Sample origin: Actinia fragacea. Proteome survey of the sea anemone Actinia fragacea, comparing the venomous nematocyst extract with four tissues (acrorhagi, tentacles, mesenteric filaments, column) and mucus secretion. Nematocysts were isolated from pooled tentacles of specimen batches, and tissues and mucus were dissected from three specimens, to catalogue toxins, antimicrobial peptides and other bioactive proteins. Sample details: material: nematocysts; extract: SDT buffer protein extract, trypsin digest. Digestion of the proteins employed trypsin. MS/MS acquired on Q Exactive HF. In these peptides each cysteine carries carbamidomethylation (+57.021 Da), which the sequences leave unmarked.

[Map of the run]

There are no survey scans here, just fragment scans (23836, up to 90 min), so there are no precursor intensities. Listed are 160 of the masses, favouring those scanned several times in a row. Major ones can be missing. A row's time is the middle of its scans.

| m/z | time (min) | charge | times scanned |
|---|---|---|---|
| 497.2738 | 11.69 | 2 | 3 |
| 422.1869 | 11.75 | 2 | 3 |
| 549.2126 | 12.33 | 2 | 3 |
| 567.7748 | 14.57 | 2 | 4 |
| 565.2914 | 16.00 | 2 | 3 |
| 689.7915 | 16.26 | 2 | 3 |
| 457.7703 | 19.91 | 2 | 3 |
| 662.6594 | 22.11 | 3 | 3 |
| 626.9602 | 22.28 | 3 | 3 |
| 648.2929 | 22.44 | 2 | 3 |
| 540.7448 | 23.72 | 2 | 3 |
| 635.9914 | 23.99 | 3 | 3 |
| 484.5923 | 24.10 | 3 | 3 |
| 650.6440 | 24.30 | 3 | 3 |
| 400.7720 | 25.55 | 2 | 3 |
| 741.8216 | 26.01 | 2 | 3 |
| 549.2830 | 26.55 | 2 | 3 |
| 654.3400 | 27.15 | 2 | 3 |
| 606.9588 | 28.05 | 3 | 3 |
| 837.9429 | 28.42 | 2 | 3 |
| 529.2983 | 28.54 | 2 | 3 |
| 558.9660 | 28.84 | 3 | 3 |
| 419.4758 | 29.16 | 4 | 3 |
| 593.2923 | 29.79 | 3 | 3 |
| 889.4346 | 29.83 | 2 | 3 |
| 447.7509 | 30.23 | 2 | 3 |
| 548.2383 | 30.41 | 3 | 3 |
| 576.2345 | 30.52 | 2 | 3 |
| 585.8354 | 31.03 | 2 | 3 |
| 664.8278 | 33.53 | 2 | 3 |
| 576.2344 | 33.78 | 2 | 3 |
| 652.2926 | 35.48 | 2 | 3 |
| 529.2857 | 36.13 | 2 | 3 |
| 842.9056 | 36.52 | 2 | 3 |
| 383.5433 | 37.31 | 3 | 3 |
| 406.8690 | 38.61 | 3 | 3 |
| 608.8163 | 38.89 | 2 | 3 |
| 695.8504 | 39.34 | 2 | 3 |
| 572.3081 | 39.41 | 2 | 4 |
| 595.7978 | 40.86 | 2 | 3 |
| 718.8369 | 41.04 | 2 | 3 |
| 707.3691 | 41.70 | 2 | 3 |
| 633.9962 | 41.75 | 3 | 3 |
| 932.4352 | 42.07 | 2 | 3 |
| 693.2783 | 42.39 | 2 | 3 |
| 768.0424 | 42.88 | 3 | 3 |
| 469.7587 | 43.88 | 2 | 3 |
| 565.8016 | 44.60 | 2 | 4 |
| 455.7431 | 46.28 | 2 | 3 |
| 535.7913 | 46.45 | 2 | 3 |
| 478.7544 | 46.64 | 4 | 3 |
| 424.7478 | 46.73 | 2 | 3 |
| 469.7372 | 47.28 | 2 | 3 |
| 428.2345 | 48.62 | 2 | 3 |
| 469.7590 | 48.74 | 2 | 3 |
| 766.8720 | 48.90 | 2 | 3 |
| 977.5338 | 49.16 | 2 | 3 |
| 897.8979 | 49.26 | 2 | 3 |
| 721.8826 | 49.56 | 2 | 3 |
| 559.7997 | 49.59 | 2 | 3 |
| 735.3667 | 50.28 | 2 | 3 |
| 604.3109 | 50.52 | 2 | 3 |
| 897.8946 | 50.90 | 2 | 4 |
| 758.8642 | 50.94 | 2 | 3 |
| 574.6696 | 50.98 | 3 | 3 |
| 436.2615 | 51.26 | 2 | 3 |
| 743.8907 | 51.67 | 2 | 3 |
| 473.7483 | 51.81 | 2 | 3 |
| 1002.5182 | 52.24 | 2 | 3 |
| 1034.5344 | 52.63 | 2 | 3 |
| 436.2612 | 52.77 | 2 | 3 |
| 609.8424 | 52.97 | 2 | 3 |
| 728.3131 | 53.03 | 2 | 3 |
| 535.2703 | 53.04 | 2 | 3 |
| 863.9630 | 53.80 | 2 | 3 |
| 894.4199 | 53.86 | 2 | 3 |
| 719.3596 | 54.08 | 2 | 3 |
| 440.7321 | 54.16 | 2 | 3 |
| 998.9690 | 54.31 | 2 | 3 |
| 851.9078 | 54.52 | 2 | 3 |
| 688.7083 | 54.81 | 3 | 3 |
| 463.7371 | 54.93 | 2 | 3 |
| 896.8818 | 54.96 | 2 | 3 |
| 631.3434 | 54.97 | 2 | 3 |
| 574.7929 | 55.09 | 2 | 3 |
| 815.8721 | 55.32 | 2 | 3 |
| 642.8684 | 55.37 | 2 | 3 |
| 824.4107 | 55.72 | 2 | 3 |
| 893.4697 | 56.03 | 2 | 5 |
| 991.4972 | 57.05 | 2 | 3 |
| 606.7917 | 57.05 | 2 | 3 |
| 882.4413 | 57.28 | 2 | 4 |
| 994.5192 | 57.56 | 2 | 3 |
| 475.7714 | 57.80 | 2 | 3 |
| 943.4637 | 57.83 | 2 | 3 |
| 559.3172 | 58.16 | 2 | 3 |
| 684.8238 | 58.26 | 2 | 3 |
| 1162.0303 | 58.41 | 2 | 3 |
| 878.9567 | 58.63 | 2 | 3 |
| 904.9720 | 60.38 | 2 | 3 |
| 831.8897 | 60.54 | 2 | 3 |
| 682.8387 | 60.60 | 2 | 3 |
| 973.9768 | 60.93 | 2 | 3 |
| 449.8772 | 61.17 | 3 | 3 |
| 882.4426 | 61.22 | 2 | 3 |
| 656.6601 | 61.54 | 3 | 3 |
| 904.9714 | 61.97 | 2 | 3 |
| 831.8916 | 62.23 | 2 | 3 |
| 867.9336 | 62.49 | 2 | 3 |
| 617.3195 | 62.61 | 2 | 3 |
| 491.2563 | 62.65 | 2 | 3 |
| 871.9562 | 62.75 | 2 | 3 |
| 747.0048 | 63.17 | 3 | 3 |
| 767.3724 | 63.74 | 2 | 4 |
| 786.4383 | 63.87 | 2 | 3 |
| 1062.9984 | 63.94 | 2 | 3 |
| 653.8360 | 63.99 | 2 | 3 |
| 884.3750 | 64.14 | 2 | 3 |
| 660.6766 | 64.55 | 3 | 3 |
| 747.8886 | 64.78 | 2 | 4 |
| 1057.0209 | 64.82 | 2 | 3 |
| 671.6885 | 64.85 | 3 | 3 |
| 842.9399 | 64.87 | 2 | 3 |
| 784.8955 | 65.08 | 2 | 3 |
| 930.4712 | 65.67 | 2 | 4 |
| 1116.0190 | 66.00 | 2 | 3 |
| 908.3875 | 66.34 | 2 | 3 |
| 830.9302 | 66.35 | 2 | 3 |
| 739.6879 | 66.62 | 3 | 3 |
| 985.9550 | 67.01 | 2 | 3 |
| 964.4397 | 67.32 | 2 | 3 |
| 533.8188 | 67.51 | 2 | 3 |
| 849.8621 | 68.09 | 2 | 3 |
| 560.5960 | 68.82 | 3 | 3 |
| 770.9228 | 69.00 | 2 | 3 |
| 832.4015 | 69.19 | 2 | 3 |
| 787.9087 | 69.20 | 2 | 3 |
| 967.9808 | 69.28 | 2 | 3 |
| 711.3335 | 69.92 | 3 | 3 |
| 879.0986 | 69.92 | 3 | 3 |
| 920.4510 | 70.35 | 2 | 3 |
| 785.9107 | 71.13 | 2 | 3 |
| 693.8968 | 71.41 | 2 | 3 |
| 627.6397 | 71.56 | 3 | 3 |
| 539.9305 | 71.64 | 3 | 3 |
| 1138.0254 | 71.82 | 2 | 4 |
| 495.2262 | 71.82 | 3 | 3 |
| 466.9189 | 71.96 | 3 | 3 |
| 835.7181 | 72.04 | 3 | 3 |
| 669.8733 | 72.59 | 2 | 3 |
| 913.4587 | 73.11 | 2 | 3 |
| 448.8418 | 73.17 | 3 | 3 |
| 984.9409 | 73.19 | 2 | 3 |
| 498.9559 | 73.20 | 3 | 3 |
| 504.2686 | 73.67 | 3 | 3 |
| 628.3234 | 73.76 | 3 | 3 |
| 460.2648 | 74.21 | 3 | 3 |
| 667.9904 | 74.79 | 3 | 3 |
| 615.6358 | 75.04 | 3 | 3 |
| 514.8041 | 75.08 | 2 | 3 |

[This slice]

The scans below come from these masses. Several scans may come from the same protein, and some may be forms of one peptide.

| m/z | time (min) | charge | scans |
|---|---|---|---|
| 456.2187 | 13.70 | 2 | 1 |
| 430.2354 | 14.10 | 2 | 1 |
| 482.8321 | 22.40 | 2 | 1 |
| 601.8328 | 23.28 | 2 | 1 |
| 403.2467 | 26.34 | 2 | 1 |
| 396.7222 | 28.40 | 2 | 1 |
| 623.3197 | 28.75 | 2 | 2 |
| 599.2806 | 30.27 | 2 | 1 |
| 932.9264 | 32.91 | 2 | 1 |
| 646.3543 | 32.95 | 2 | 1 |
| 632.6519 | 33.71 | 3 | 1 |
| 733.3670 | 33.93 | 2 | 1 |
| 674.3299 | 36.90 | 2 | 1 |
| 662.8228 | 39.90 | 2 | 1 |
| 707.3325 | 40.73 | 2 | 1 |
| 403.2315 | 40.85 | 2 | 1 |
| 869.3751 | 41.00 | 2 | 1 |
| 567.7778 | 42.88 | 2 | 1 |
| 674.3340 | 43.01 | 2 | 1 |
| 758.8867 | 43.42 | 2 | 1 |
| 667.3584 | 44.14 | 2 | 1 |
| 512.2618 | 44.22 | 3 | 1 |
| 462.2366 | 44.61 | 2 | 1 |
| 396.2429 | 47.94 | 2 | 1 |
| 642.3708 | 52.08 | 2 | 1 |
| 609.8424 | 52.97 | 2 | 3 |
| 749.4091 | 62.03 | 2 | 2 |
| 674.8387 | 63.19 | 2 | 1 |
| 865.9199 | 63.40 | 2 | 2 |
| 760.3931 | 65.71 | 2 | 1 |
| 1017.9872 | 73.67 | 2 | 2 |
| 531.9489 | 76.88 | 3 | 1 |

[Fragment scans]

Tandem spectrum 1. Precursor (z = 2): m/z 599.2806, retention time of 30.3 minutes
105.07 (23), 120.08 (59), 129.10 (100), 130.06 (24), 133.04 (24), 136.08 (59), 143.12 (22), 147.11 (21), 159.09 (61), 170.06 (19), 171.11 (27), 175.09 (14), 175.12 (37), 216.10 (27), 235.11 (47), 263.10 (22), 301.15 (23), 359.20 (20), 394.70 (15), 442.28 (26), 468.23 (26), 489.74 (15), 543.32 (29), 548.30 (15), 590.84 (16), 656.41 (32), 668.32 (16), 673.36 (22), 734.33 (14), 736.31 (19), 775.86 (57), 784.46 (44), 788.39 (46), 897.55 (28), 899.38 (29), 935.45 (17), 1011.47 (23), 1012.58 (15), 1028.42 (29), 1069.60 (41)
Explained peaks: 147.11 [y1 +K]; 548.30 [y6]; 1011.47 [y11]; 129.10 [y1-H2O]; 136.08 [immonium Y]; 159.09 [immonium W]
Candidates, best first:
1. WGGGYEGGSISK: very likely, 90%

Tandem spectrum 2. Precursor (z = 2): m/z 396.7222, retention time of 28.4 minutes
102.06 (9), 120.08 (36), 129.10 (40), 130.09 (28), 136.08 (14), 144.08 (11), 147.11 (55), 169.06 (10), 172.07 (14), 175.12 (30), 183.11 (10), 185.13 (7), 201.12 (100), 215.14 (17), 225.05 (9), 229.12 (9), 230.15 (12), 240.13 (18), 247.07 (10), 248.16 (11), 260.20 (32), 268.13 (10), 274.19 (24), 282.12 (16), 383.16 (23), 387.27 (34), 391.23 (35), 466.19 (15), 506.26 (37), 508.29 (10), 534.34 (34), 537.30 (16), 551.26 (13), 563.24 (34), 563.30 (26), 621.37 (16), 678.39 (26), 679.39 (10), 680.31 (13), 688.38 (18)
Explained peaks: 175.12 [y1 +R]; 274.19 [y2 +V]; 387.27 [y3 +L]; 534.34 [y4 +F]; 621.37 [y5 +S]; 678.39 [y6 +G]; 172.07 [b2 +NG]; 144.08 [a2]; 120.08 [immonium F]
Candidates, best first:
1. NGSFLVR: near certain, 99%

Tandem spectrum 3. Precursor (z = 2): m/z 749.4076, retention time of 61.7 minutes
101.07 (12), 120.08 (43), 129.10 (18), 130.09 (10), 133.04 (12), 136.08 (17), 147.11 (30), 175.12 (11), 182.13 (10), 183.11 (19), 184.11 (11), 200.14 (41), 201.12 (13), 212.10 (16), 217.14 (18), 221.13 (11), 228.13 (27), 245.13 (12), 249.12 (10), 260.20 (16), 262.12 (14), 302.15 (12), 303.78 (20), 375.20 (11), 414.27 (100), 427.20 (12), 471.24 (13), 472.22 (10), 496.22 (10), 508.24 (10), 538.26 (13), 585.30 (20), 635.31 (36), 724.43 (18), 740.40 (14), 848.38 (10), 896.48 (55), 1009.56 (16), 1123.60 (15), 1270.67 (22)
Explained peaks: 147.11 [y1 +K]; 260.20 [y2 +L]; 414.27 [y4 +PG]; 724.43 [y8]; 896.48 [y10 +GD]; 1009.56 [y11 +L]; 1270.67 [y13 +FN]; 228.13 [b2 +QV]; 375.20 [b3 +F]; 129.10 [y1-H2O]; 130.09 [y1-NH3]; 471.24 [b4-H2O]; 472.22 [b4-NH3]; 585.30 [b5-NH3]; 101.07 [a1]; 200.14 [a2]; 740.40 [precursor-H2O^2+]; 212.10 [internal GGP]; 262.12 [internal FN]; 120.08 [immonium F]
Candidates, best first:
1. QVFNLGDGGPVPGLK: near certain, 99%

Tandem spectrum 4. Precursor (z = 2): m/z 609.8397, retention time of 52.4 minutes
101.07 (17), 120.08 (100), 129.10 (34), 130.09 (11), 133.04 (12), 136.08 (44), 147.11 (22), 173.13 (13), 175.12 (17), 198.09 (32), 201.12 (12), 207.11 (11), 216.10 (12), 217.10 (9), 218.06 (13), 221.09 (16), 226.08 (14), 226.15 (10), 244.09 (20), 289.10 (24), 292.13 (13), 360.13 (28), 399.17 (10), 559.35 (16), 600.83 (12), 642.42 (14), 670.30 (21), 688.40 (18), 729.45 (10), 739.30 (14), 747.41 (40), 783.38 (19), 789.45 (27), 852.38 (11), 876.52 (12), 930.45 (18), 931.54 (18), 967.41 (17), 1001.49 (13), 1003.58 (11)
Explained peaks: 175.12 [y1 +R]; 559.35 [y5]; 688.40 [y6 +E]; 789.45 [y7 +T]; 1003.58 [y9 +TL]; 216.10 [b2 +QS]; 198.09 [b2-H2O]; 101.07 [a1]; 600.83 [precursor-H2O^2+]
Candidates, best first:
1. QSTLTEALSLR: near certain, 99%

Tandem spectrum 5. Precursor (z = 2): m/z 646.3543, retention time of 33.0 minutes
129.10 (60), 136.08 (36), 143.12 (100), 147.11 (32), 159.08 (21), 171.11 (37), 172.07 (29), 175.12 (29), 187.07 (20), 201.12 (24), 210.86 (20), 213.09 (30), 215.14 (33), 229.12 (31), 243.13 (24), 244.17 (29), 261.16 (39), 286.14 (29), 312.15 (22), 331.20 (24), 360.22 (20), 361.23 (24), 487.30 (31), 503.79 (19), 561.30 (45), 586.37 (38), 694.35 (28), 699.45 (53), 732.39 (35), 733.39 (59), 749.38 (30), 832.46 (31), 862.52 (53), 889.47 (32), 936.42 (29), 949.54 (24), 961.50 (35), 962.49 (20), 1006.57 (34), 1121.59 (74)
Explained peaks: 147.11 [y1 +K]; 331.20 [y3 +PS]; 487.30 [y4 +R]; 586.37 [y5 +V]; 699.45 [y6 +L]; 862.52 [y7 +Y]; 949.54 [y8 +S]; 1006.57 [y9 +G]; 503.79 [y9^2+]; 1121.59 [y10 +D]; 561.30 [y10^2+]; 171.11 [b2 +GL]; 286.14 [b3 +D]; 961.50 [b9]; 129.10 [y1-H2O]; 143.12 [a2]; 201.12 [internal LD-CO]; 229.12 [internal LD]; 136.08 [immonium Y]
Candidates, best first:
1. GLDGSYLVRPSK: near certain, 99%

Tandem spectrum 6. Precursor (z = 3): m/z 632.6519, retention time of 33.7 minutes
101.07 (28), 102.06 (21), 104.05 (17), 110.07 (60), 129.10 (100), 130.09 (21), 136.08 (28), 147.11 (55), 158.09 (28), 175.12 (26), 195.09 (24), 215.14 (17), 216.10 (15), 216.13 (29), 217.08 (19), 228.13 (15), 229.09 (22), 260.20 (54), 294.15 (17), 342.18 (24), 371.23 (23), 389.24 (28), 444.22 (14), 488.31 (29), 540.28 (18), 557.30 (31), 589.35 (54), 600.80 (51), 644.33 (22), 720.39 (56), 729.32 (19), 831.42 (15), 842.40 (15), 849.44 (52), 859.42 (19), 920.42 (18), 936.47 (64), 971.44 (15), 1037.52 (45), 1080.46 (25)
Explained peaks: 147.11 [y1 +K]; 720.39 [y6]; 849.44 [y7 +E]; 215.14 [b2 +TL]; 557.30 [b5 +NEV]; 129.10 [y1-H2O]; 130.09 [y1-NH3]; 831.42 [y7-H2O]; 540.28 [b5-NH3]; 102.06 [immonium E]; 104.05 [immonium M]
Candidates, best first:
1. TLNEVVDFEEDMKKAK: likely, 80%
2. none of these: long shot, 20%

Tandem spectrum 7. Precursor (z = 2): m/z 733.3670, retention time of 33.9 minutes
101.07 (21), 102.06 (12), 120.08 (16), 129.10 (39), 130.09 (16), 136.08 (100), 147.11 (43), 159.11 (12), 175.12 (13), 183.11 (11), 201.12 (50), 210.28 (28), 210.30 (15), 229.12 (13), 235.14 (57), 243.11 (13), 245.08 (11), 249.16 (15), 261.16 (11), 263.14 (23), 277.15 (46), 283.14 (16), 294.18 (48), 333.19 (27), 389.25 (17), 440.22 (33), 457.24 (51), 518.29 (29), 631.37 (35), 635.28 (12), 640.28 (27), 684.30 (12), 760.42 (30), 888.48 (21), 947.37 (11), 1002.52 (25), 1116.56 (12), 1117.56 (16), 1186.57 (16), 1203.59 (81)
Explained peaks: 175.12 [y1 +R]; 389.25 [y3 +LT]; 518.29 [y4 +E]; 631.37 [y5 +I]; 760.42 [y6 +E]; 888.48 [y7 +Q]; 1002.52 [y8 +N]; 1116.56 [y9 +N]; 1203.59 [y10 +S]; 263.14 [b2 +VY]; 1186.57 [y10-NH3]; 235.14 [a2]; 243.11 [internal NQ]; 101.07 [immonium Q]; 102.06 [immonium E]; 136.08 [immonium Y]; 1117.56 [y9 M+1]
Candidates, best first:
1. VYSNNQEIELTR: near certain, 99%

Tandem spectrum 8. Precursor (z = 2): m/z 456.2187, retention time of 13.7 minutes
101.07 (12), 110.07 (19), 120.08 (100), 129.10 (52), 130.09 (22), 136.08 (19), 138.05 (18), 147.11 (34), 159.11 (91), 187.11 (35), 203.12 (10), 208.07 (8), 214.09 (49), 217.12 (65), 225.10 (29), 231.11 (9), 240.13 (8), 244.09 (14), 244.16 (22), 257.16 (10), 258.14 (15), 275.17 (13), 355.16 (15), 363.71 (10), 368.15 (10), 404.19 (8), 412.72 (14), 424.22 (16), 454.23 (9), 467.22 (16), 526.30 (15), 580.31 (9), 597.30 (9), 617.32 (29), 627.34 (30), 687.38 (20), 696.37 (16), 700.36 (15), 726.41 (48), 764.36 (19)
Explained peaks: 147.11 [y1 +K]; 617.32 [y5]; 764.36 [y6 +M[+15.9949]]; 129.10 [y1-H2O]; 130.09 [y1-NH3]; 700.36 [y6-CH4SO]; 231.11 [b2-CH4SO]; 424.22 [precursor-CH4SO^2+]; 101.07 [immonium Q]; 120.08 [immonium F]
Candidates, best first:
1. FM[+15.9949]DQNIK: near certain, 98%

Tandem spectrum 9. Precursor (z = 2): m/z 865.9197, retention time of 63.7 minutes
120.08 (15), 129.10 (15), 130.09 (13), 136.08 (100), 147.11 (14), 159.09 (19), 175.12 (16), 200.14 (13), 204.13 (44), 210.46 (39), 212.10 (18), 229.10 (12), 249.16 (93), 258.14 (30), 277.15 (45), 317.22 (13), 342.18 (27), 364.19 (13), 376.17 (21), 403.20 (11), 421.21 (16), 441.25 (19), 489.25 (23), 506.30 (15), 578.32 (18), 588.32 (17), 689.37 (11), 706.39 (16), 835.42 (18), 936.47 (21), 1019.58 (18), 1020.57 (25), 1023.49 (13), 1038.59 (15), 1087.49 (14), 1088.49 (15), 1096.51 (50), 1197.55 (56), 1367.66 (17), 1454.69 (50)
Explained peaks: -
Candidates, best first: no peptide assigned

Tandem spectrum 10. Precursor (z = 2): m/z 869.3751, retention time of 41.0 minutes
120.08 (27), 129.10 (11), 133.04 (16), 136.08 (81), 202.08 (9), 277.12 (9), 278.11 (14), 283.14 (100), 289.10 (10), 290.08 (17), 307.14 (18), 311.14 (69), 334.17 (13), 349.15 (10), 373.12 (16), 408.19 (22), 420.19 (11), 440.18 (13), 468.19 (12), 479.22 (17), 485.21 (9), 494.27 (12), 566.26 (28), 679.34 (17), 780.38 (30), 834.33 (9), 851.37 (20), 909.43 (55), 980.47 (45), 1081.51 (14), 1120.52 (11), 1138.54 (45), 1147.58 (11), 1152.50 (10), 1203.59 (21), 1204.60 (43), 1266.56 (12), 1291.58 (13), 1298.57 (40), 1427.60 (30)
Explained peaks: 307.14 [y2 +CK]; 408.19 [y3 +T]; 479.22 [y4 +A]; 566.26 [y5 +S]; 679.34 [y6 +L]; 780.38 [y7 +T]; 909.43 [y8 +E]; 980.47 [y9 +A]; 1081.51 [y10 +T]; 1138.54 [y11 +G]; 1298.57 [y12 +C]; 1427.60 [y13 +E]; 311.14 [b2 +YF]; 440.18 [b3 +E]; 129.10 [y1-H2O]; 1120.52 [y11-H2O]; 283.14 [a2]; 277.12 [internal FE]; 290.08 [internal EC]; 120.08 [immonium F]; 133.04 [immonium C(cam)]; 136.08 [immonium Y]
Candidates, best first:
1. YFECGTAETLSATCK: near certain, 99%

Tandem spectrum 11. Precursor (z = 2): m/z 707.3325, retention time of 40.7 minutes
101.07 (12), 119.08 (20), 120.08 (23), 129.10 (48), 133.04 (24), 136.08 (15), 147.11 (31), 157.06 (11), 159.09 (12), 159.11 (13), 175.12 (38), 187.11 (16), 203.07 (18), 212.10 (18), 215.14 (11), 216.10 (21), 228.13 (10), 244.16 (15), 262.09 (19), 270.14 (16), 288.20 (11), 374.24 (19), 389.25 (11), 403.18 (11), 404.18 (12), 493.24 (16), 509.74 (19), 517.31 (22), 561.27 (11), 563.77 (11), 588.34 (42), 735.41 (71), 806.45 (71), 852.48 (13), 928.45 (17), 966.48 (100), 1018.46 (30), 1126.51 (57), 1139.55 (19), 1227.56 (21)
Explained peaks: 175.12 [y1 +R]; 288.20 [y2 +L]; 389.25 [y3 +T]; 517.31 [y4 +Q]; 588.34 [y5 +A]; 735.41 [y6 +F]; 806.45 [y7 +A]; 966.48 [y8 +C]; 1126.51 [y9 +C]; 1227.56 [y10 +T]; 187.11 [b2 +VS]; 270.14 [b3-H2O]; 159.11 [a2]; 215.14 [internal TL]; 262.09 [internal TC]; 101.07 [immonium Q]; 120.08 [immonium F]; 133.04 [immonium C(cam)]
Candidates, best first:
1. VSTCCAFAQTLR: near certain, 99%

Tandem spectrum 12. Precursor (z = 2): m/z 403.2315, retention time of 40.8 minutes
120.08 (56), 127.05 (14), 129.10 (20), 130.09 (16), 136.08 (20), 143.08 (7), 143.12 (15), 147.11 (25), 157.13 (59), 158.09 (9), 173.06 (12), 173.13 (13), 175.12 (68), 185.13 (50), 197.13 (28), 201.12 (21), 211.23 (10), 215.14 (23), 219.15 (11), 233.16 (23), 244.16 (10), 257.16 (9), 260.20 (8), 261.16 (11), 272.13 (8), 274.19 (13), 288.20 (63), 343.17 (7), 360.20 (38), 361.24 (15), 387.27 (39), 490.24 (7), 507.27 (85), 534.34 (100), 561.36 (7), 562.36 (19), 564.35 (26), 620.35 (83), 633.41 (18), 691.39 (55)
Explained peaks: 175.12 [y1 +R]; 274.19 [y2 +V]; 387.27 [y3 +L]; 534.34 [y4 +F]; 633.41 [y5 +V]; 173.06 [b2 +GD]; 158.09 [y1-NH3]; 257.16 [y2-NH3]; 120.08 [immonium F]
Candidates, best first:
1. GDVFLVR: very likely, 90%

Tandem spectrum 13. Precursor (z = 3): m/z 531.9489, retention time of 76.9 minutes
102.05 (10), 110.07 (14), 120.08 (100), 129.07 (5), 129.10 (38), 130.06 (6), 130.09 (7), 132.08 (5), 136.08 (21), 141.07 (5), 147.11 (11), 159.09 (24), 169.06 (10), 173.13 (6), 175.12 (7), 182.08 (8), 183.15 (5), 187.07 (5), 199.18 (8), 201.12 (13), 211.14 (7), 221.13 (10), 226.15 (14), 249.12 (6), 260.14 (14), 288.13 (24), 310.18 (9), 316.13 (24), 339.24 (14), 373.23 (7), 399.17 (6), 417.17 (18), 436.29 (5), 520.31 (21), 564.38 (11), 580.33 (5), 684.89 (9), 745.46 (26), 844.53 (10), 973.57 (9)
Explained peaks: 182.08 [y1 +Y]; 310.18 [y2 +K]; 520.31 [y4 +PL]; 745.46 [y6 +PK]; 373.23 [y6^2+]; 844.53 [y7 +V]; 973.57 [y8 +E]; 580.33 [y9^2+ +W]; 187.07 [b2 +EG]; 169.06 [b2-H2O]; 316.13 [b3-H2O]; 417.17 [b4-H2O]; 102.05 [a1]; 183.15 [internal PL-CO]; 211.14 [internal PL]; 221.13 [internal FT-CO]; 226.15 [internal PK]; 249.12 [internal FT]; 260.14 [internal TW-CO]; 288.13 [internal TW]; 339.24 [internal KPL]; 436.29 [internal PKPL]; 564.38 [internal PKPLK]; 120.08 [immonium F]; 136.08 [immonium Y]; 159.09 [immonium W]
Candidates, best first:
1. EGFTWEVPKPLKY: near certain, 99%

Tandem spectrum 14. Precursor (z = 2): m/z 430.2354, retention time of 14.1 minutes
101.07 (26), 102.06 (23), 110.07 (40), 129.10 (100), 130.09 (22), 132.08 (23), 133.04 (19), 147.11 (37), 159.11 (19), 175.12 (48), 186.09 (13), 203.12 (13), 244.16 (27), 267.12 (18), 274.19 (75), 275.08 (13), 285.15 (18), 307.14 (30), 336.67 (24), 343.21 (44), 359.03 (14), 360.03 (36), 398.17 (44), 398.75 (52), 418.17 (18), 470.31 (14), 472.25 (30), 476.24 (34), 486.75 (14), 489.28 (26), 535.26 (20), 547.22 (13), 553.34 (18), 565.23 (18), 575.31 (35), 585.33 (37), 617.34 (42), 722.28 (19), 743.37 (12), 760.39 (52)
Explained peaks: 175.12 [y1 +R]; 274.19 [y2 +V]; 476.24 [y4 +SD]; 575.31 [y5 +V]; 760.39 [y7 +GQ]; 285.15 [b3 +VGQ]; 743.37 [y7-NH3]; 129.10 [a2]; 101.07 [immonium Q]
Candidates, best first:
1. VGQVSDVR: near certain, 99%

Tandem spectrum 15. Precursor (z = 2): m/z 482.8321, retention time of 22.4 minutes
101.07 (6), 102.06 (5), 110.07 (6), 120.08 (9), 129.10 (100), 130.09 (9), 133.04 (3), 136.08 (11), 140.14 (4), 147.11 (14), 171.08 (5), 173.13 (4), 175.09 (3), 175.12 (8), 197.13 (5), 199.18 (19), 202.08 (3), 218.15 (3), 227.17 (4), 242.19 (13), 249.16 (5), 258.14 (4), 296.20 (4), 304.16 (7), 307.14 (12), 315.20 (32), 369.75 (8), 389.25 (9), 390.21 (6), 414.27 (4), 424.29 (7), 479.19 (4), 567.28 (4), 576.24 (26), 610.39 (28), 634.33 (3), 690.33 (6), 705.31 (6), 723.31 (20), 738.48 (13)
Explained peaks: 147.11 [y1 +K]; 218.15 [y2 +A]; 315.20 [y3 +P]; 414.27 [y4 +V]; 610.39 [y6 +PV]; 738.48 [y7 +K]; 369.75 [y7^2+]; 227.17 [b2 +II]; 129.10 [y1-H2O]; 130.09 [y1-NH3]; 199.18 [a2]; 296.20 [internal PVV]; 424.29 [internal KPVV]
Candidates, best first:
1. IIKPVVPAK: near certain, 99%

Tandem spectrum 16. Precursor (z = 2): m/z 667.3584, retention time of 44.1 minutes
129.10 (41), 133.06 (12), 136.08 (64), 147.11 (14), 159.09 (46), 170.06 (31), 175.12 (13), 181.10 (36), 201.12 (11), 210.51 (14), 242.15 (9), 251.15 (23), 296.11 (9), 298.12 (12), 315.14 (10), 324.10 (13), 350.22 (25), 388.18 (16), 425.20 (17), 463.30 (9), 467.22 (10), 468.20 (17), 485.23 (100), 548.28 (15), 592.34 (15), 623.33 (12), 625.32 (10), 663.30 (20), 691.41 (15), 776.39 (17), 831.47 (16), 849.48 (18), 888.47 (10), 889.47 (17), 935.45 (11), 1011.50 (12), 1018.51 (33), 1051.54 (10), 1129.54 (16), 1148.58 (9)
Explained peaks: -
Candidates, best first: unknown

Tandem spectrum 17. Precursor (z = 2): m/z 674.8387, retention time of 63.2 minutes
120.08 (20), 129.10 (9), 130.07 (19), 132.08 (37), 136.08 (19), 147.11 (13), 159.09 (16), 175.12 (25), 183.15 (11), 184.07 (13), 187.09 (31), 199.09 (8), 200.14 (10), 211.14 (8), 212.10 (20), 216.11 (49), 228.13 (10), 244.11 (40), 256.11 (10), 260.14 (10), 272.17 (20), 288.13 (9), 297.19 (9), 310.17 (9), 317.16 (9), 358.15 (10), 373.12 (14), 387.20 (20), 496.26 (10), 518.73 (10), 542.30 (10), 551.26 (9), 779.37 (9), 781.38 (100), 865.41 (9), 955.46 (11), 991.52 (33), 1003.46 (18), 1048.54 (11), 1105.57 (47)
Explained peaks: 147.11 [y1 +K]; 310.17 [y2 +Y]; 496.26 [y3 +W]; 781.38 [y6 +PST]; 991.52 [y8 +PL]; 1048.54 [y9 +G]; 1105.57 [y10 +G]; 244.11 [b2 +GW]; 358.15 [b4 +GG]; 129.10 [y1-H2O]; 216.11 [a2]; 183.15 [internal PL-CO]; 211.14 [internal PL]; 212.10 [internal GGP]; 260.14 [internal TW-CO]; 288.13 [internal TW]; 136.08 [immonium Y]; 159.09 [immonium W]
Candidates, best first:
1. GWGGPLPSTWYK: near certain, 99%

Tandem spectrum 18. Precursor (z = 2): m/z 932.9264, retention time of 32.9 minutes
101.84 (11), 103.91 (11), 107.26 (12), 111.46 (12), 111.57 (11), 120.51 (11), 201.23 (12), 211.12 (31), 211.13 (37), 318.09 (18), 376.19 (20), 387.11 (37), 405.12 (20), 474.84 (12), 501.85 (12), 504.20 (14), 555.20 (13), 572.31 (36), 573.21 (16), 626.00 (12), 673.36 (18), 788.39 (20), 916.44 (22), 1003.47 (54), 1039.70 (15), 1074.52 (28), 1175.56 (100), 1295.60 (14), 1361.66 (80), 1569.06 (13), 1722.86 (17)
Explained peaks: 376.19 [y3 +SNR]; 572.31 [y5 +PV]; 673.36 [y6 +T]; 788.39 [y7 +D]; 916.44 [y8 +Q]; 1003.47 [y9 +S]; 1074.52 [y10 +A]; 1175.56 [y11 +T]; 1361.66 [y13 +SV]; 318.09 [b3 +DSD]; 405.12 [b4 +S]; 504.20 [b5 +V]; 387.11 [b4-H2O]; 573.21 [b6-H2O]
Candidates, best first:
1. DSDSVSVTASQDTPVSNR: near certain, 99%

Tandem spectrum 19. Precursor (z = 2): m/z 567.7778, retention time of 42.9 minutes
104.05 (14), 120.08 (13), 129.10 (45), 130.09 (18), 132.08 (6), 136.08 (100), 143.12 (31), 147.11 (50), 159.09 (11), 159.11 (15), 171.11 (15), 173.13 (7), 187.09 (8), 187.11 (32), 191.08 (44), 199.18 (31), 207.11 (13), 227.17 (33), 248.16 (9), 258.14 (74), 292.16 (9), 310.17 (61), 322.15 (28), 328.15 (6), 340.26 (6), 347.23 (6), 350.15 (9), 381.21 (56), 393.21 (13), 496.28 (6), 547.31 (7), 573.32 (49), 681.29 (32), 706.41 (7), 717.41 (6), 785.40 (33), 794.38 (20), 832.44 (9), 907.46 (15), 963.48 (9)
Explained peaks: 147.11 [y1 +K]; 347.23 [y3 +TV]; 573.32 [y5 +PE]; 785.40 [y7 +PD]; 350.15 [b2 +YW]; 129.10 [y1-H2O]; 130.09 [y1-NH3]; 322.15 [a2]; 328.15 [internal PET]; 136.08 [immonium Y]; 159.09 [immonium W]
Candidates, best first:
1. YWPDPETVK: likely, 70%
2. none of these: long shot, 30%
Likely co-fragmented peptide: AVMDAVVEATK, charge 2, m/z 567.30; its peaks: 171.11 [b2]; 248.16 [y2]; 547.31 [y5]; 717.41 [y7]; 832.44 [y8]; 963.48 [y9]

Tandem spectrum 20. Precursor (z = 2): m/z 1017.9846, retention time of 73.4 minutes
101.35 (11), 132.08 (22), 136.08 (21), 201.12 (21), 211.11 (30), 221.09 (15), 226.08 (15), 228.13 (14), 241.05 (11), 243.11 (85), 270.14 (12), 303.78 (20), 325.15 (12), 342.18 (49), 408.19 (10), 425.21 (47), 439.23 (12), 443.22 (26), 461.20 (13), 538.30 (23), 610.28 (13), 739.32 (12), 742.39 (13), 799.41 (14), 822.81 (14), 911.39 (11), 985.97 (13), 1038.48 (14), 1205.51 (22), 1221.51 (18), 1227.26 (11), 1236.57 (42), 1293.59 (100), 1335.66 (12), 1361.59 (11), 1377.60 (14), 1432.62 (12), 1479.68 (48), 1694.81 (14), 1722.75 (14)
Explained peaks: 610.28 [y5]; 739.32 [y6 +E]; 1038.48 [y9 +GEI]; 1236.57 [y11 +PT]; 1293.59 [y12 +G]; 1479.68 [y13 +W]; 243.11 [b2 +NQ]; 342.18 [b3 +V]; 443.22 [b4 +T]; 742.39 [b6 +LW]; 799.41 [b7 +G]; 226.08 [b2-NH3]; 325.15 [b3-NH3]; 425.21 [b4-H2O]; 538.30 [b5-H2O]; 201.12 [internal VT]; 228.13 [internal QV]; 136.08 [immonium Y]
Candidates, best first:
1. NQVTLWGPTGEIEDYANK: very likely, 90%

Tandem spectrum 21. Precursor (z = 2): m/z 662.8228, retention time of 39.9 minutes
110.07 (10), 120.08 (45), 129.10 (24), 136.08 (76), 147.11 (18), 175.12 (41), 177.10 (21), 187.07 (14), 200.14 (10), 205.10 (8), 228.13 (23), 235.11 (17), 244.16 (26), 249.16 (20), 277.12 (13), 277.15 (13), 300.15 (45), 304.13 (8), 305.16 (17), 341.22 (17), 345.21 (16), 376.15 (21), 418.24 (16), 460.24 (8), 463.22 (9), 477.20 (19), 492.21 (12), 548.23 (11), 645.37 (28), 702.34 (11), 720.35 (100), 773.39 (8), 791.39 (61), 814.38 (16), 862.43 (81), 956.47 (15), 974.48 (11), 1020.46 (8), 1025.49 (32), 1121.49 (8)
Explained peaks: 147.11 [y1 +K]; 244.16 [y2 +P]; 345.21 [y3 +T]; 460.24 [y4 +D]; 720.35 [y6 +PY]; 791.39 [y7 +A]; 862.43 [y8 +A]; 1025.49 [y9 +Y]; 187.07 [b2 +AD]; 300.15 [b3 +L]; 463.22 [b4 +Y]; 702.34 [b7 +AAP]; 129.10 [y1-H2O]; 235.11 [internal YA]; 249.16 [internal LY-CO]; 277.15 [internal LY]; 376.15 [internal PYD]; 477.20 [internal PYDT]; 136.08 [immonium Y]
Candidates, best first:
1. ADLYAAPYDTPK: near certain, 99%

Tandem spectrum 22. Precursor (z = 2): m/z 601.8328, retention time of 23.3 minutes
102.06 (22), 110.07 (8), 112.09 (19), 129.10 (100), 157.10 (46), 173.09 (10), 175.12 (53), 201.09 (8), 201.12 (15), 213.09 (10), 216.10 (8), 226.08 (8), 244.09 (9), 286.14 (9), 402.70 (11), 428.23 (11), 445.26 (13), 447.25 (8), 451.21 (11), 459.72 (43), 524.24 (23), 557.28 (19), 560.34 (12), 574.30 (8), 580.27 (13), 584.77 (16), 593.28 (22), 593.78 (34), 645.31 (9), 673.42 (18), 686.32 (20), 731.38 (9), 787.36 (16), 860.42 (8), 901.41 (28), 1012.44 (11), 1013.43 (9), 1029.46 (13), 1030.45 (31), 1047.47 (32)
Explained peaks: 447.25 [y4]; 560.34 [y5 +L]; 673.42 [y6 +L]; 201.09 [b2 +EA]; 129.10 [y1-H2O]; 102.06 [a1]; 173.09 [a2]
Candidates, best first:
1. EAETVLLDKGK: very likely, 90%

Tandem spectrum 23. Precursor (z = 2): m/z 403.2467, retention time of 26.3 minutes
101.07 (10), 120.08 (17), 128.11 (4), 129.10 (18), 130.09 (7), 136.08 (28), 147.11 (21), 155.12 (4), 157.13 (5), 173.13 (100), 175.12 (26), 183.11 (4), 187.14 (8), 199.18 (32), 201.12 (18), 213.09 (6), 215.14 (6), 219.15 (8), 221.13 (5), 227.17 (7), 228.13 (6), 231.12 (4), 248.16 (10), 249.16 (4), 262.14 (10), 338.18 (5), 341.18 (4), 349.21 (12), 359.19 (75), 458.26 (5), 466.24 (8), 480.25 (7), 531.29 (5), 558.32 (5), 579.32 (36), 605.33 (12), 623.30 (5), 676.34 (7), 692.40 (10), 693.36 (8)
Explained peaks: 147.11 [y1 +K]; 248.16 [y2 +T]; 349.21 [y3 +T]; 480.25 [y4 +M]; 579.32 [y5 +V]; 692.40 [y6 +I]; 227.17 [b2 +II]; 129.10 [y1-H2O]; 130.09 [y1-NH3]; 199.18 [a2]
Candidates, best first:
1. IIVMTTK: near certain, 99%

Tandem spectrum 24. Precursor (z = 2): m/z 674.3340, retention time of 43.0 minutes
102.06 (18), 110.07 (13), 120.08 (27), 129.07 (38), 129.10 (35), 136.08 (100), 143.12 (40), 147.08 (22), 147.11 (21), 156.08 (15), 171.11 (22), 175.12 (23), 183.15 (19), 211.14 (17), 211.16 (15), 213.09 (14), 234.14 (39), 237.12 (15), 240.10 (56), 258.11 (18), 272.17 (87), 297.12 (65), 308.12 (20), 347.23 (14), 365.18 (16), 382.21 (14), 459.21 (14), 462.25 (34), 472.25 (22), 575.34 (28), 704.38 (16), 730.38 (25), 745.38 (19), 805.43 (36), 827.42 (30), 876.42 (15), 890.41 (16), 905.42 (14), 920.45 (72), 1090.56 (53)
Explained peaks: 147.11 [y1 +K]; 234.14 [y2 +S]; 347.23 [y3 +I]; 462.25 [y4 +D]; 575.34 [y5 +I]; 704.38 [y6 +E]; 805.43 [y7 +T]; 920.45 [y8 +D]; 1090.56 [y10 +GL]; 258.11 [b2 +EQ]; 129.10 [y1-H2O]; 240.10 [b2-H2O]; 297.12 [b3-H2O]; 102.06 [a1]; 459.21 [internal LDTE]
Candidates, best first:
1. EQGLDTEIDISK: near certain, 99%

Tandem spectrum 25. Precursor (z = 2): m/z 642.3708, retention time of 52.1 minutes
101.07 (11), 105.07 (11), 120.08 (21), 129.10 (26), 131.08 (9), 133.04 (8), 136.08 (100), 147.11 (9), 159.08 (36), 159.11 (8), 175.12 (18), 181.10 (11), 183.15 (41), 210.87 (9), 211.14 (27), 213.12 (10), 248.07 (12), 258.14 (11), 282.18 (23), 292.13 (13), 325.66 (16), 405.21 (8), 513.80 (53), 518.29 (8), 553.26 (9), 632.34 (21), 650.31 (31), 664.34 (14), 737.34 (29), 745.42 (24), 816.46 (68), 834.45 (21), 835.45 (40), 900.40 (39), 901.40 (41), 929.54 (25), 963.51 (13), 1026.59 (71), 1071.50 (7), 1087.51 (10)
Explained peaks: 147.11 [y1 +K]; 405.21 [y4 +SGN]; 518.29 [y5 +L]; 632.34 [y6 +N]; 745.42 [y7 +I]; 816.46 [y8 +A]; 929.54 [y9 +L]; 1026.59 [y10 +P]; 513.80 [y10^2+]; 159.08 [b2 +SA]; 258.14 [b3 +V]; 129.10 [y1-H2O]; 131.08 [a2]; 282.18 [internal PLA]
Candidates, best first:
1. SAVPLAINLSGNK: near certain, 99%

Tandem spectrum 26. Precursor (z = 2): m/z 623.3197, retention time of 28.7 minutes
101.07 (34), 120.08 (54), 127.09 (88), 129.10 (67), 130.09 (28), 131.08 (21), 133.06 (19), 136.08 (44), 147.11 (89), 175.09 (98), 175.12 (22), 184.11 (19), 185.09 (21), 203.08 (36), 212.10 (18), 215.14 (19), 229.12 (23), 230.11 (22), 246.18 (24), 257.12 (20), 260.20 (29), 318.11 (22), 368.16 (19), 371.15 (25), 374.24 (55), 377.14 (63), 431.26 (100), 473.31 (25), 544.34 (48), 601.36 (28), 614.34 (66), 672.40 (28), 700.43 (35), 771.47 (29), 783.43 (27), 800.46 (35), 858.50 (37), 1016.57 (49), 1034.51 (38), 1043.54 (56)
Explained peaks: 147.11 [y1 +K]; 260.20 [y2 +L]; 374.24 [y3 +N]; 431.26 [y4 +G]; 544.34 [y5 +I]; 672.40 [y6 +Q]; 800.46 [y7 +Q]; 1043.54 [y9 +DQ]; 203.08 [b2 +AM]; 318.11 [b3 +D]; 129.10 [y1-H2O]; 130.09 [y1-NH3]; 783.43 [y7-NH3]; 175.09 [a2]; 257.12 [internal QQ]; 101.07 [immonium Q]
Candidates, best first:
1. AMDQQQIGNLK: near certain, 99%

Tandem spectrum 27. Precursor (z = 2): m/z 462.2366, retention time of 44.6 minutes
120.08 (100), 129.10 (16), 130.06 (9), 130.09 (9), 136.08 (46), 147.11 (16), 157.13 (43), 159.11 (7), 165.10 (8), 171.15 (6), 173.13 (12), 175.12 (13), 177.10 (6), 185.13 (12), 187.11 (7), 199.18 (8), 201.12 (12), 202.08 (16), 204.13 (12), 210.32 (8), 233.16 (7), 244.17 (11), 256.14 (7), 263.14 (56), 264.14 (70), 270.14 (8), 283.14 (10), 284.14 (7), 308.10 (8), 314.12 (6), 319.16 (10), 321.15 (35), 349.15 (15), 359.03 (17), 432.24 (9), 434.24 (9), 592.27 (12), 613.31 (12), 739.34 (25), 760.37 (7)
Explained peaks: 147.11 [y1 +K]; 204.13 [y2 +G]; 319.16 [y3 +D]; 432.24 [y4 +L]; 592.27 [y5 +C]; 739.34 [y6 +F]; 185.13 [b2 +AI]; 129.10 [y1-H2O]; 130.09 [y1-NH3]; 187.11 [y2-NH3]; 157.13 [a2]; 120.08 [immonium F]
Candidates, best first:
1. AIFCLDGK: near certain, 99%

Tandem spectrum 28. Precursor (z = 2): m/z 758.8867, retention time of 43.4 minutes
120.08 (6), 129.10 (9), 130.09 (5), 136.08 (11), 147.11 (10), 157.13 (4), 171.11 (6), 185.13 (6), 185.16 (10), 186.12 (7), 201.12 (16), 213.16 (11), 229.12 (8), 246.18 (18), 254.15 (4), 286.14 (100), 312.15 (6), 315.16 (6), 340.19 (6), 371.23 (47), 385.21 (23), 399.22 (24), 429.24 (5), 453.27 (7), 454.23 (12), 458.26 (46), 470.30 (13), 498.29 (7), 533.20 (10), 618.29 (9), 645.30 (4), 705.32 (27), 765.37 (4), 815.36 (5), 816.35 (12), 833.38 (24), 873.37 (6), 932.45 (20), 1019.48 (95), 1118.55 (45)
Explained peaks: 147.11 [y1 +K]; 246.18 [y2 +V]; 458.26 [y4 +PD]; 618.29 [y5 +C]; 705.32 [y6 +S]; 833.38 [y7 +Q]; 932.45 [y8 +V]; 1019.48 [y9 +S]; 1118.55 [y10 +V]; 171.11 [b2 +LG]; 286.14 [b3 +D]; 399.22 [b4 +I]; 498.29 [b5 +V]; 129.10 [y1-H2O]; 130.09 [y1-NH3]; 815.36 [y7-H2O]; 816.35 [y7-NH3]; 371.23 [a4]; 470.30 [a5]; 185.16 [internal IV-CO]; 201.12 [internal DI-CO]; 213.16 [internal IV]; 229.12 [internal DI]; 312.15 [internal PDV]; 315.16 [internal SVQ]; 385.21 [internal GDIV]
Candidates, best first:
1. LGDIVSVQSCPDVK: near certain, 99%

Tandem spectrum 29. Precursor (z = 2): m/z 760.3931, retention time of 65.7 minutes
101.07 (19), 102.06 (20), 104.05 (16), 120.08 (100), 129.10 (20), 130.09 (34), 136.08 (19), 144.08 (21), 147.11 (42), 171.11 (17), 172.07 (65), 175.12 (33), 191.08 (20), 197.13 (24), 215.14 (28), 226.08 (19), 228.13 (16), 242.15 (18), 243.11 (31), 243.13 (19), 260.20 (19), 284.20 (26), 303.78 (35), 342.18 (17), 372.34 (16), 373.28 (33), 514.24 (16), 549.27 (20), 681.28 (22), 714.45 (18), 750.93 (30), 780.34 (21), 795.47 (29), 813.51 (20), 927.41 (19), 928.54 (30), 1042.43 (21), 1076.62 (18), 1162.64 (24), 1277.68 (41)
Explained peaks: 147.11 [y1 +K]; 260.20 [y2 +L]; 373.28 [y3 +L]; 714.45 [y6 +NNI]; 813.51 [y7 +V]; 928.54 [y8 +D]; 1162.64 [y10 +SF]; 1277.68 [y11 +D]; 172.07 [b2 +NG]; 243.11 [b3 +A]; 129.10 [y1-H2O]; 130.09 [y1-NH3]; 226.08 [b3-NH3]; 144.08 [a2]; 228.13 [internal NI]; 342.18 [internal NNI]; 120.08 [immonium F]
Candidates, best first:
1. NGADSFDVNNILLK: near certain, 99%

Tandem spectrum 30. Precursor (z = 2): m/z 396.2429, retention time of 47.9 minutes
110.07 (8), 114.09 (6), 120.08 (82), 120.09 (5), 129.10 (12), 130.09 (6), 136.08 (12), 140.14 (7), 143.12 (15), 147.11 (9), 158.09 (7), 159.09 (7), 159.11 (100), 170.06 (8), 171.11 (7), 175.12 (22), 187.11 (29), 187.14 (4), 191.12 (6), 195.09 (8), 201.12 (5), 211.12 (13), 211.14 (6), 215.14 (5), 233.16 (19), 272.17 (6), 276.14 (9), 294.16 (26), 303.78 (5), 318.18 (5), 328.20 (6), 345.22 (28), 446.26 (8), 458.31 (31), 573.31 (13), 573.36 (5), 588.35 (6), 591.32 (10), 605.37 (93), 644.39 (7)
Explained peaks: 175.12 [y1 +R]; 345.22 [y3 +GL]; 458.31 [y4 +L]; 605.37 [y5 +F]; 187.11 [b2 +SV]; 158.09 [y1-NH3]; 328.20 [y3-NH3]; 588.35 [y5-NH3]; 159.11 [a2]; 143.12 [internal LG-CO]; 171.11 [internal LG]; 318.18 [internal FLG]; 120.08 [immonium F]
Candidates, best first:
1. SVFLGLR: very likely, 90%

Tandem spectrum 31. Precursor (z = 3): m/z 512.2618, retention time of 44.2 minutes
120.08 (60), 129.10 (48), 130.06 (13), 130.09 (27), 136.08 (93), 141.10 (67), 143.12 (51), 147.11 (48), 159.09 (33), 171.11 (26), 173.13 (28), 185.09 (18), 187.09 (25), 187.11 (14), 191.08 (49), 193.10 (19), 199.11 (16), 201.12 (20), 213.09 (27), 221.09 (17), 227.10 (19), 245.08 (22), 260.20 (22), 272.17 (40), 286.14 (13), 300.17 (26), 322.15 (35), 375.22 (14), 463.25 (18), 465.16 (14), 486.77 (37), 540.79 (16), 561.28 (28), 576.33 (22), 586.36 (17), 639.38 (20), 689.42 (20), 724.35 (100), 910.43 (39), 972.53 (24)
Explained peaks: 147.11 [y1 +K]; 972.53 [y9]; 486.77 [y9^2+]; 129.10 [y1-H2O]; 130.09 [y1-NH3]; 187.11 [y2-NH3]; 322.15 [a2]; 136.08 [immonium Y]; 159.09 [immonium W]
Candidates, best first:
1. YWPDPETVKDVGK isolated at M+1: toss-up, 50%
2. none of these: toss-up, 50%

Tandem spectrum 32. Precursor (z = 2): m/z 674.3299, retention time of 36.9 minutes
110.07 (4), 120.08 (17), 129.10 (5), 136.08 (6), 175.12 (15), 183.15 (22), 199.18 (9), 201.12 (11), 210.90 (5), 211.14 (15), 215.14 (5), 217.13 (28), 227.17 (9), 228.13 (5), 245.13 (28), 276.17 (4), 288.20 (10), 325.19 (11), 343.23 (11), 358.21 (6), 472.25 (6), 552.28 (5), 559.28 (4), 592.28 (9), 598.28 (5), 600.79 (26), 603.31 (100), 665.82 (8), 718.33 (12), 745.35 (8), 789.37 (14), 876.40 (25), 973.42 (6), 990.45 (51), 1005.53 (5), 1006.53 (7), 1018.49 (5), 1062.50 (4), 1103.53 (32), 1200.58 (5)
Explained peaks: 175.12 [y1 +R]; 603.31 [y5]; 718.33 [y6 +D]; 789.37 [y7 +A]; 876.40 [y8 +S]; 990.45 [y9 +N]; 1103.53 [y10 +L]; 1200.58 [y11 +P]; 600.79 [y11^2+]; 245.13 [b2 +FP]; 358.21 [b3 +L]; 472.25 [b4 +N]; 559.28 [b5 +S]; 745.35 [b7 +AD]; 973.42 [y9-NH3]; 592.28 [y11-NH3^2+]; 217.13 [a2]; 665.82 [precursor-NH3^2+]; 183.15 [internal PL-CO]; 211.14 [internal PL]; 228.13 [internal LN]; 325.19 [internal PLN]; 598.28 [internal PLNSAD]; 120.08 [immonium F]
Candidates, best first:
1. FPLNSADPTTER: near certain, 99%

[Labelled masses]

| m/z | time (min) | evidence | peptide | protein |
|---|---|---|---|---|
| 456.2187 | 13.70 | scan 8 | FM[+15.9949]DQNIK | Isoleucine--tRNA ligase, cytoplasmic (A0A6P8GZZ4) |
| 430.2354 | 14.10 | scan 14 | VGQVSDVR | RNA-binding protein 39-like isoform X1 (A0A6P8HSK7) |
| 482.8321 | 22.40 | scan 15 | IIKPVVPAK | S-adenosylmethionine synthase (A0A6P8IT70) |
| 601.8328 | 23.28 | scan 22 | EAETVLLDKGK | protein-tyrosine-phosphatase (A0A6P8HSR6) |
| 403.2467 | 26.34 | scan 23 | IIVMTTK | protein-tyrosine-phosphatase (A0A6P8HSR6) |
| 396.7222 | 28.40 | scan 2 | NGSFLVR | protein-tyrosine-phosphatase (A0A6P8HSR6) |
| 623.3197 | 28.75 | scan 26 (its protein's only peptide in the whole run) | AMDQQQIGNLK | Uncharacterized protein LOC116301037 (A0A6P8IGJ0) (rests on one peptide) |
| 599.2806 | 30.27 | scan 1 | WGGGYEGGSISK | Diacylglycerol kinase (A0A6P8HYQ5) |
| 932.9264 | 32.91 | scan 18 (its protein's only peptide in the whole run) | DSDSVSVTASQDTPVSNR | Axin interactor, dorsalization-associated protein-like (A0A6P8I6M3) (rests on one peptide) |
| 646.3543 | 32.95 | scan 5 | GLDGSYLVRPSK | protein-tyrosine-phosphatase (A0A6P8HSR6) |
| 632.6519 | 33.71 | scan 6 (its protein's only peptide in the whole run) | TLNEVVDFEEDMKKAK (uncertain) | Serine/threonine-protein kinase RIO1 (A0A6P8HSU8), if the peptide is right (rests on one peptide) |
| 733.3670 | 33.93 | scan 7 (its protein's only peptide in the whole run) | VYSNNQEIELTR | Ubiquitin carboxyl-terminal hydrolase 47 (A0A6P8J403) (rests on one peptide) |
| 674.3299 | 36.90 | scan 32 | FPLNSADPTTER | protein-tyrosine-phosphatase (A0A6P8HSR6) |
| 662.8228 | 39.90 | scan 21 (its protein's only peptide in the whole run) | ADLYAAPYDTPK | LOW QUALITY PROTEIN: uncharacterized protein LOC116304999 (A0A6P8IXM8) (rests on one peptide) |
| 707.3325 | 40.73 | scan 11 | VSTCCAFAQTLR | DNA-binding protein RFX2-like isoform X1 (A0A6P8HPP2) |
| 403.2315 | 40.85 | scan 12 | GDVFLVR | vesicle-fusing ATPase (A0A6P8IMB3) |
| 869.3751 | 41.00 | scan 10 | YFECGTAETLSATCK | Diacylglycerol kinase (A0A6P8HYQ5) |
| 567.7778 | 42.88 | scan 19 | YWPDPETVK (uncertain) | protein-tyrosine-phosphatase (A0A6P8HSR6), if the peptide is right |
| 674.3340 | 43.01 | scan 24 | EQGLDTEIDISK | protein-tyrosine-phosphatase (A0A6P8HSR6) |
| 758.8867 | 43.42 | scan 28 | LGDIVSVQSCPDVK | vesicle-fusing ATPase (A0A6P8IMB3) |
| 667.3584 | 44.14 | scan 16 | unknown | - |
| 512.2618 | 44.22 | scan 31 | YWPDPETVKDVGK isolated at M+1 (uncertain) | protein-tyrosine-phosphatase (A0A6P8HSR6), if the peptide is right |
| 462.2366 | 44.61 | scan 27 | AIFCLDGK | Isoleucine--tRNA ligase, cytoplasmic (A0A6P8GZZ4) |
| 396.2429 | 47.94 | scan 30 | SVFLGLR | DNA-binding protein RFX2-like isoform X1 (A0A6P8HPP2) |
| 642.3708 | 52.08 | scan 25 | SAVPLAINLSGNK | RNA-binding protein 39-like isoform X1 (A0A6P8HSK7) |
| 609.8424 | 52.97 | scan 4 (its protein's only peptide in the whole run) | QSTLTEALSLR | Mucosa-associated lymphoid tissue lymphoma translocation protein 1 homolog (A0A6P8J277) (rests on one peptide) |
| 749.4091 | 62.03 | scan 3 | QVFNLGDGGPVPGLK | Diacylglycerol kinase (A0A6P8HYQ5) |
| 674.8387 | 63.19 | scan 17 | GWGGPLPSTWYK | Alpha-N-acetylglucosaminidase (A0A6P8IWN3) |
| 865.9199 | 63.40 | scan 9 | unknown | - |
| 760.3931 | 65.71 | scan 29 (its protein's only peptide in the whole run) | NGADSFDVNNILLK | Acyloxyacyl hydrolase-like (A0A6P8HME2) (rests on one peptide) |
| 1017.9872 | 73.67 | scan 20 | NQVTLWGPTGEIEDYANK | Alpha-N-acetylglucosaminidase (A0A6P8IWN3) |
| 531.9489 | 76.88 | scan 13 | EGFTWEVPKPLKY | S-adenosylmethionine synthase (A0A6P8IT70) |

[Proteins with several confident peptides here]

- Scans 1, 3 and 10: 3 peptides of Diacylglycerol kinase (LOC116296629, A0A6P8HYQ5, Actinia tenebrosa). These scans cover residues 595-609, 663-674 and 748-762 of its 943 residues.
- Scans 2, 5, 22, 23, 24 and 32: 6 peptides of protein-tyrosine-phosphatase (LOC116294928, A0A6P8HSR6, Actinia tenebrosa). These scans cover residues 24-35, 100-111, 121-138, 336-342 and 464-475 of its 560 residues. Scans 19 and 31 may belong here too.
- Scans 8 and 27: 2 peptides of Isoleucine--tRNA ligase, cytoplasmic (LOC116286646, A0A6P8GZZ4, Actinia tenebrosa). These scans cover residues 701-707 and 1169-1176 of its 1209 residues.
- Scans 11 and 30: 2 peptides of DNA-binding protein RFX2-like isoform X1 (LOC116294821, A0A6P8HPP2, Actinia tenebrosa). These scans cover residues 263-269 and 529-540 of its 756 residues.
- Scans 12 and 28: 2 peptides of vesicle-fusing ATPase (LOC116302752, A0A6P8IMB3, Actinia tenebrosa). These scans cover residues 91-104 and 144-150 of its 806 residues.
- Scans 13 and 15: 2 peptides of S-adenosylmethionine synthase (LOC116303936, A0A6P8IT70, Actinia tenebrosa). These scans cover residues 219-227 and 375-387 of its 387 residues.
- Scans 14 and 25: 2 peptides of RNA-binding protein 39-like isoform X1 (LOC116292470, A0A6P8HSK7, Actinia tenebrosa). These scans cover residues 211-218 and 240-252 of its 537 residues.
- Scans 17 and 20: 2 peptides of Alpha-N-acetylglucosaminidase (LOC116304740, A0A6P8IWN3, Actinia tenebrosa). These scans cover residues 231-242 and 666-683 of its 763 residues.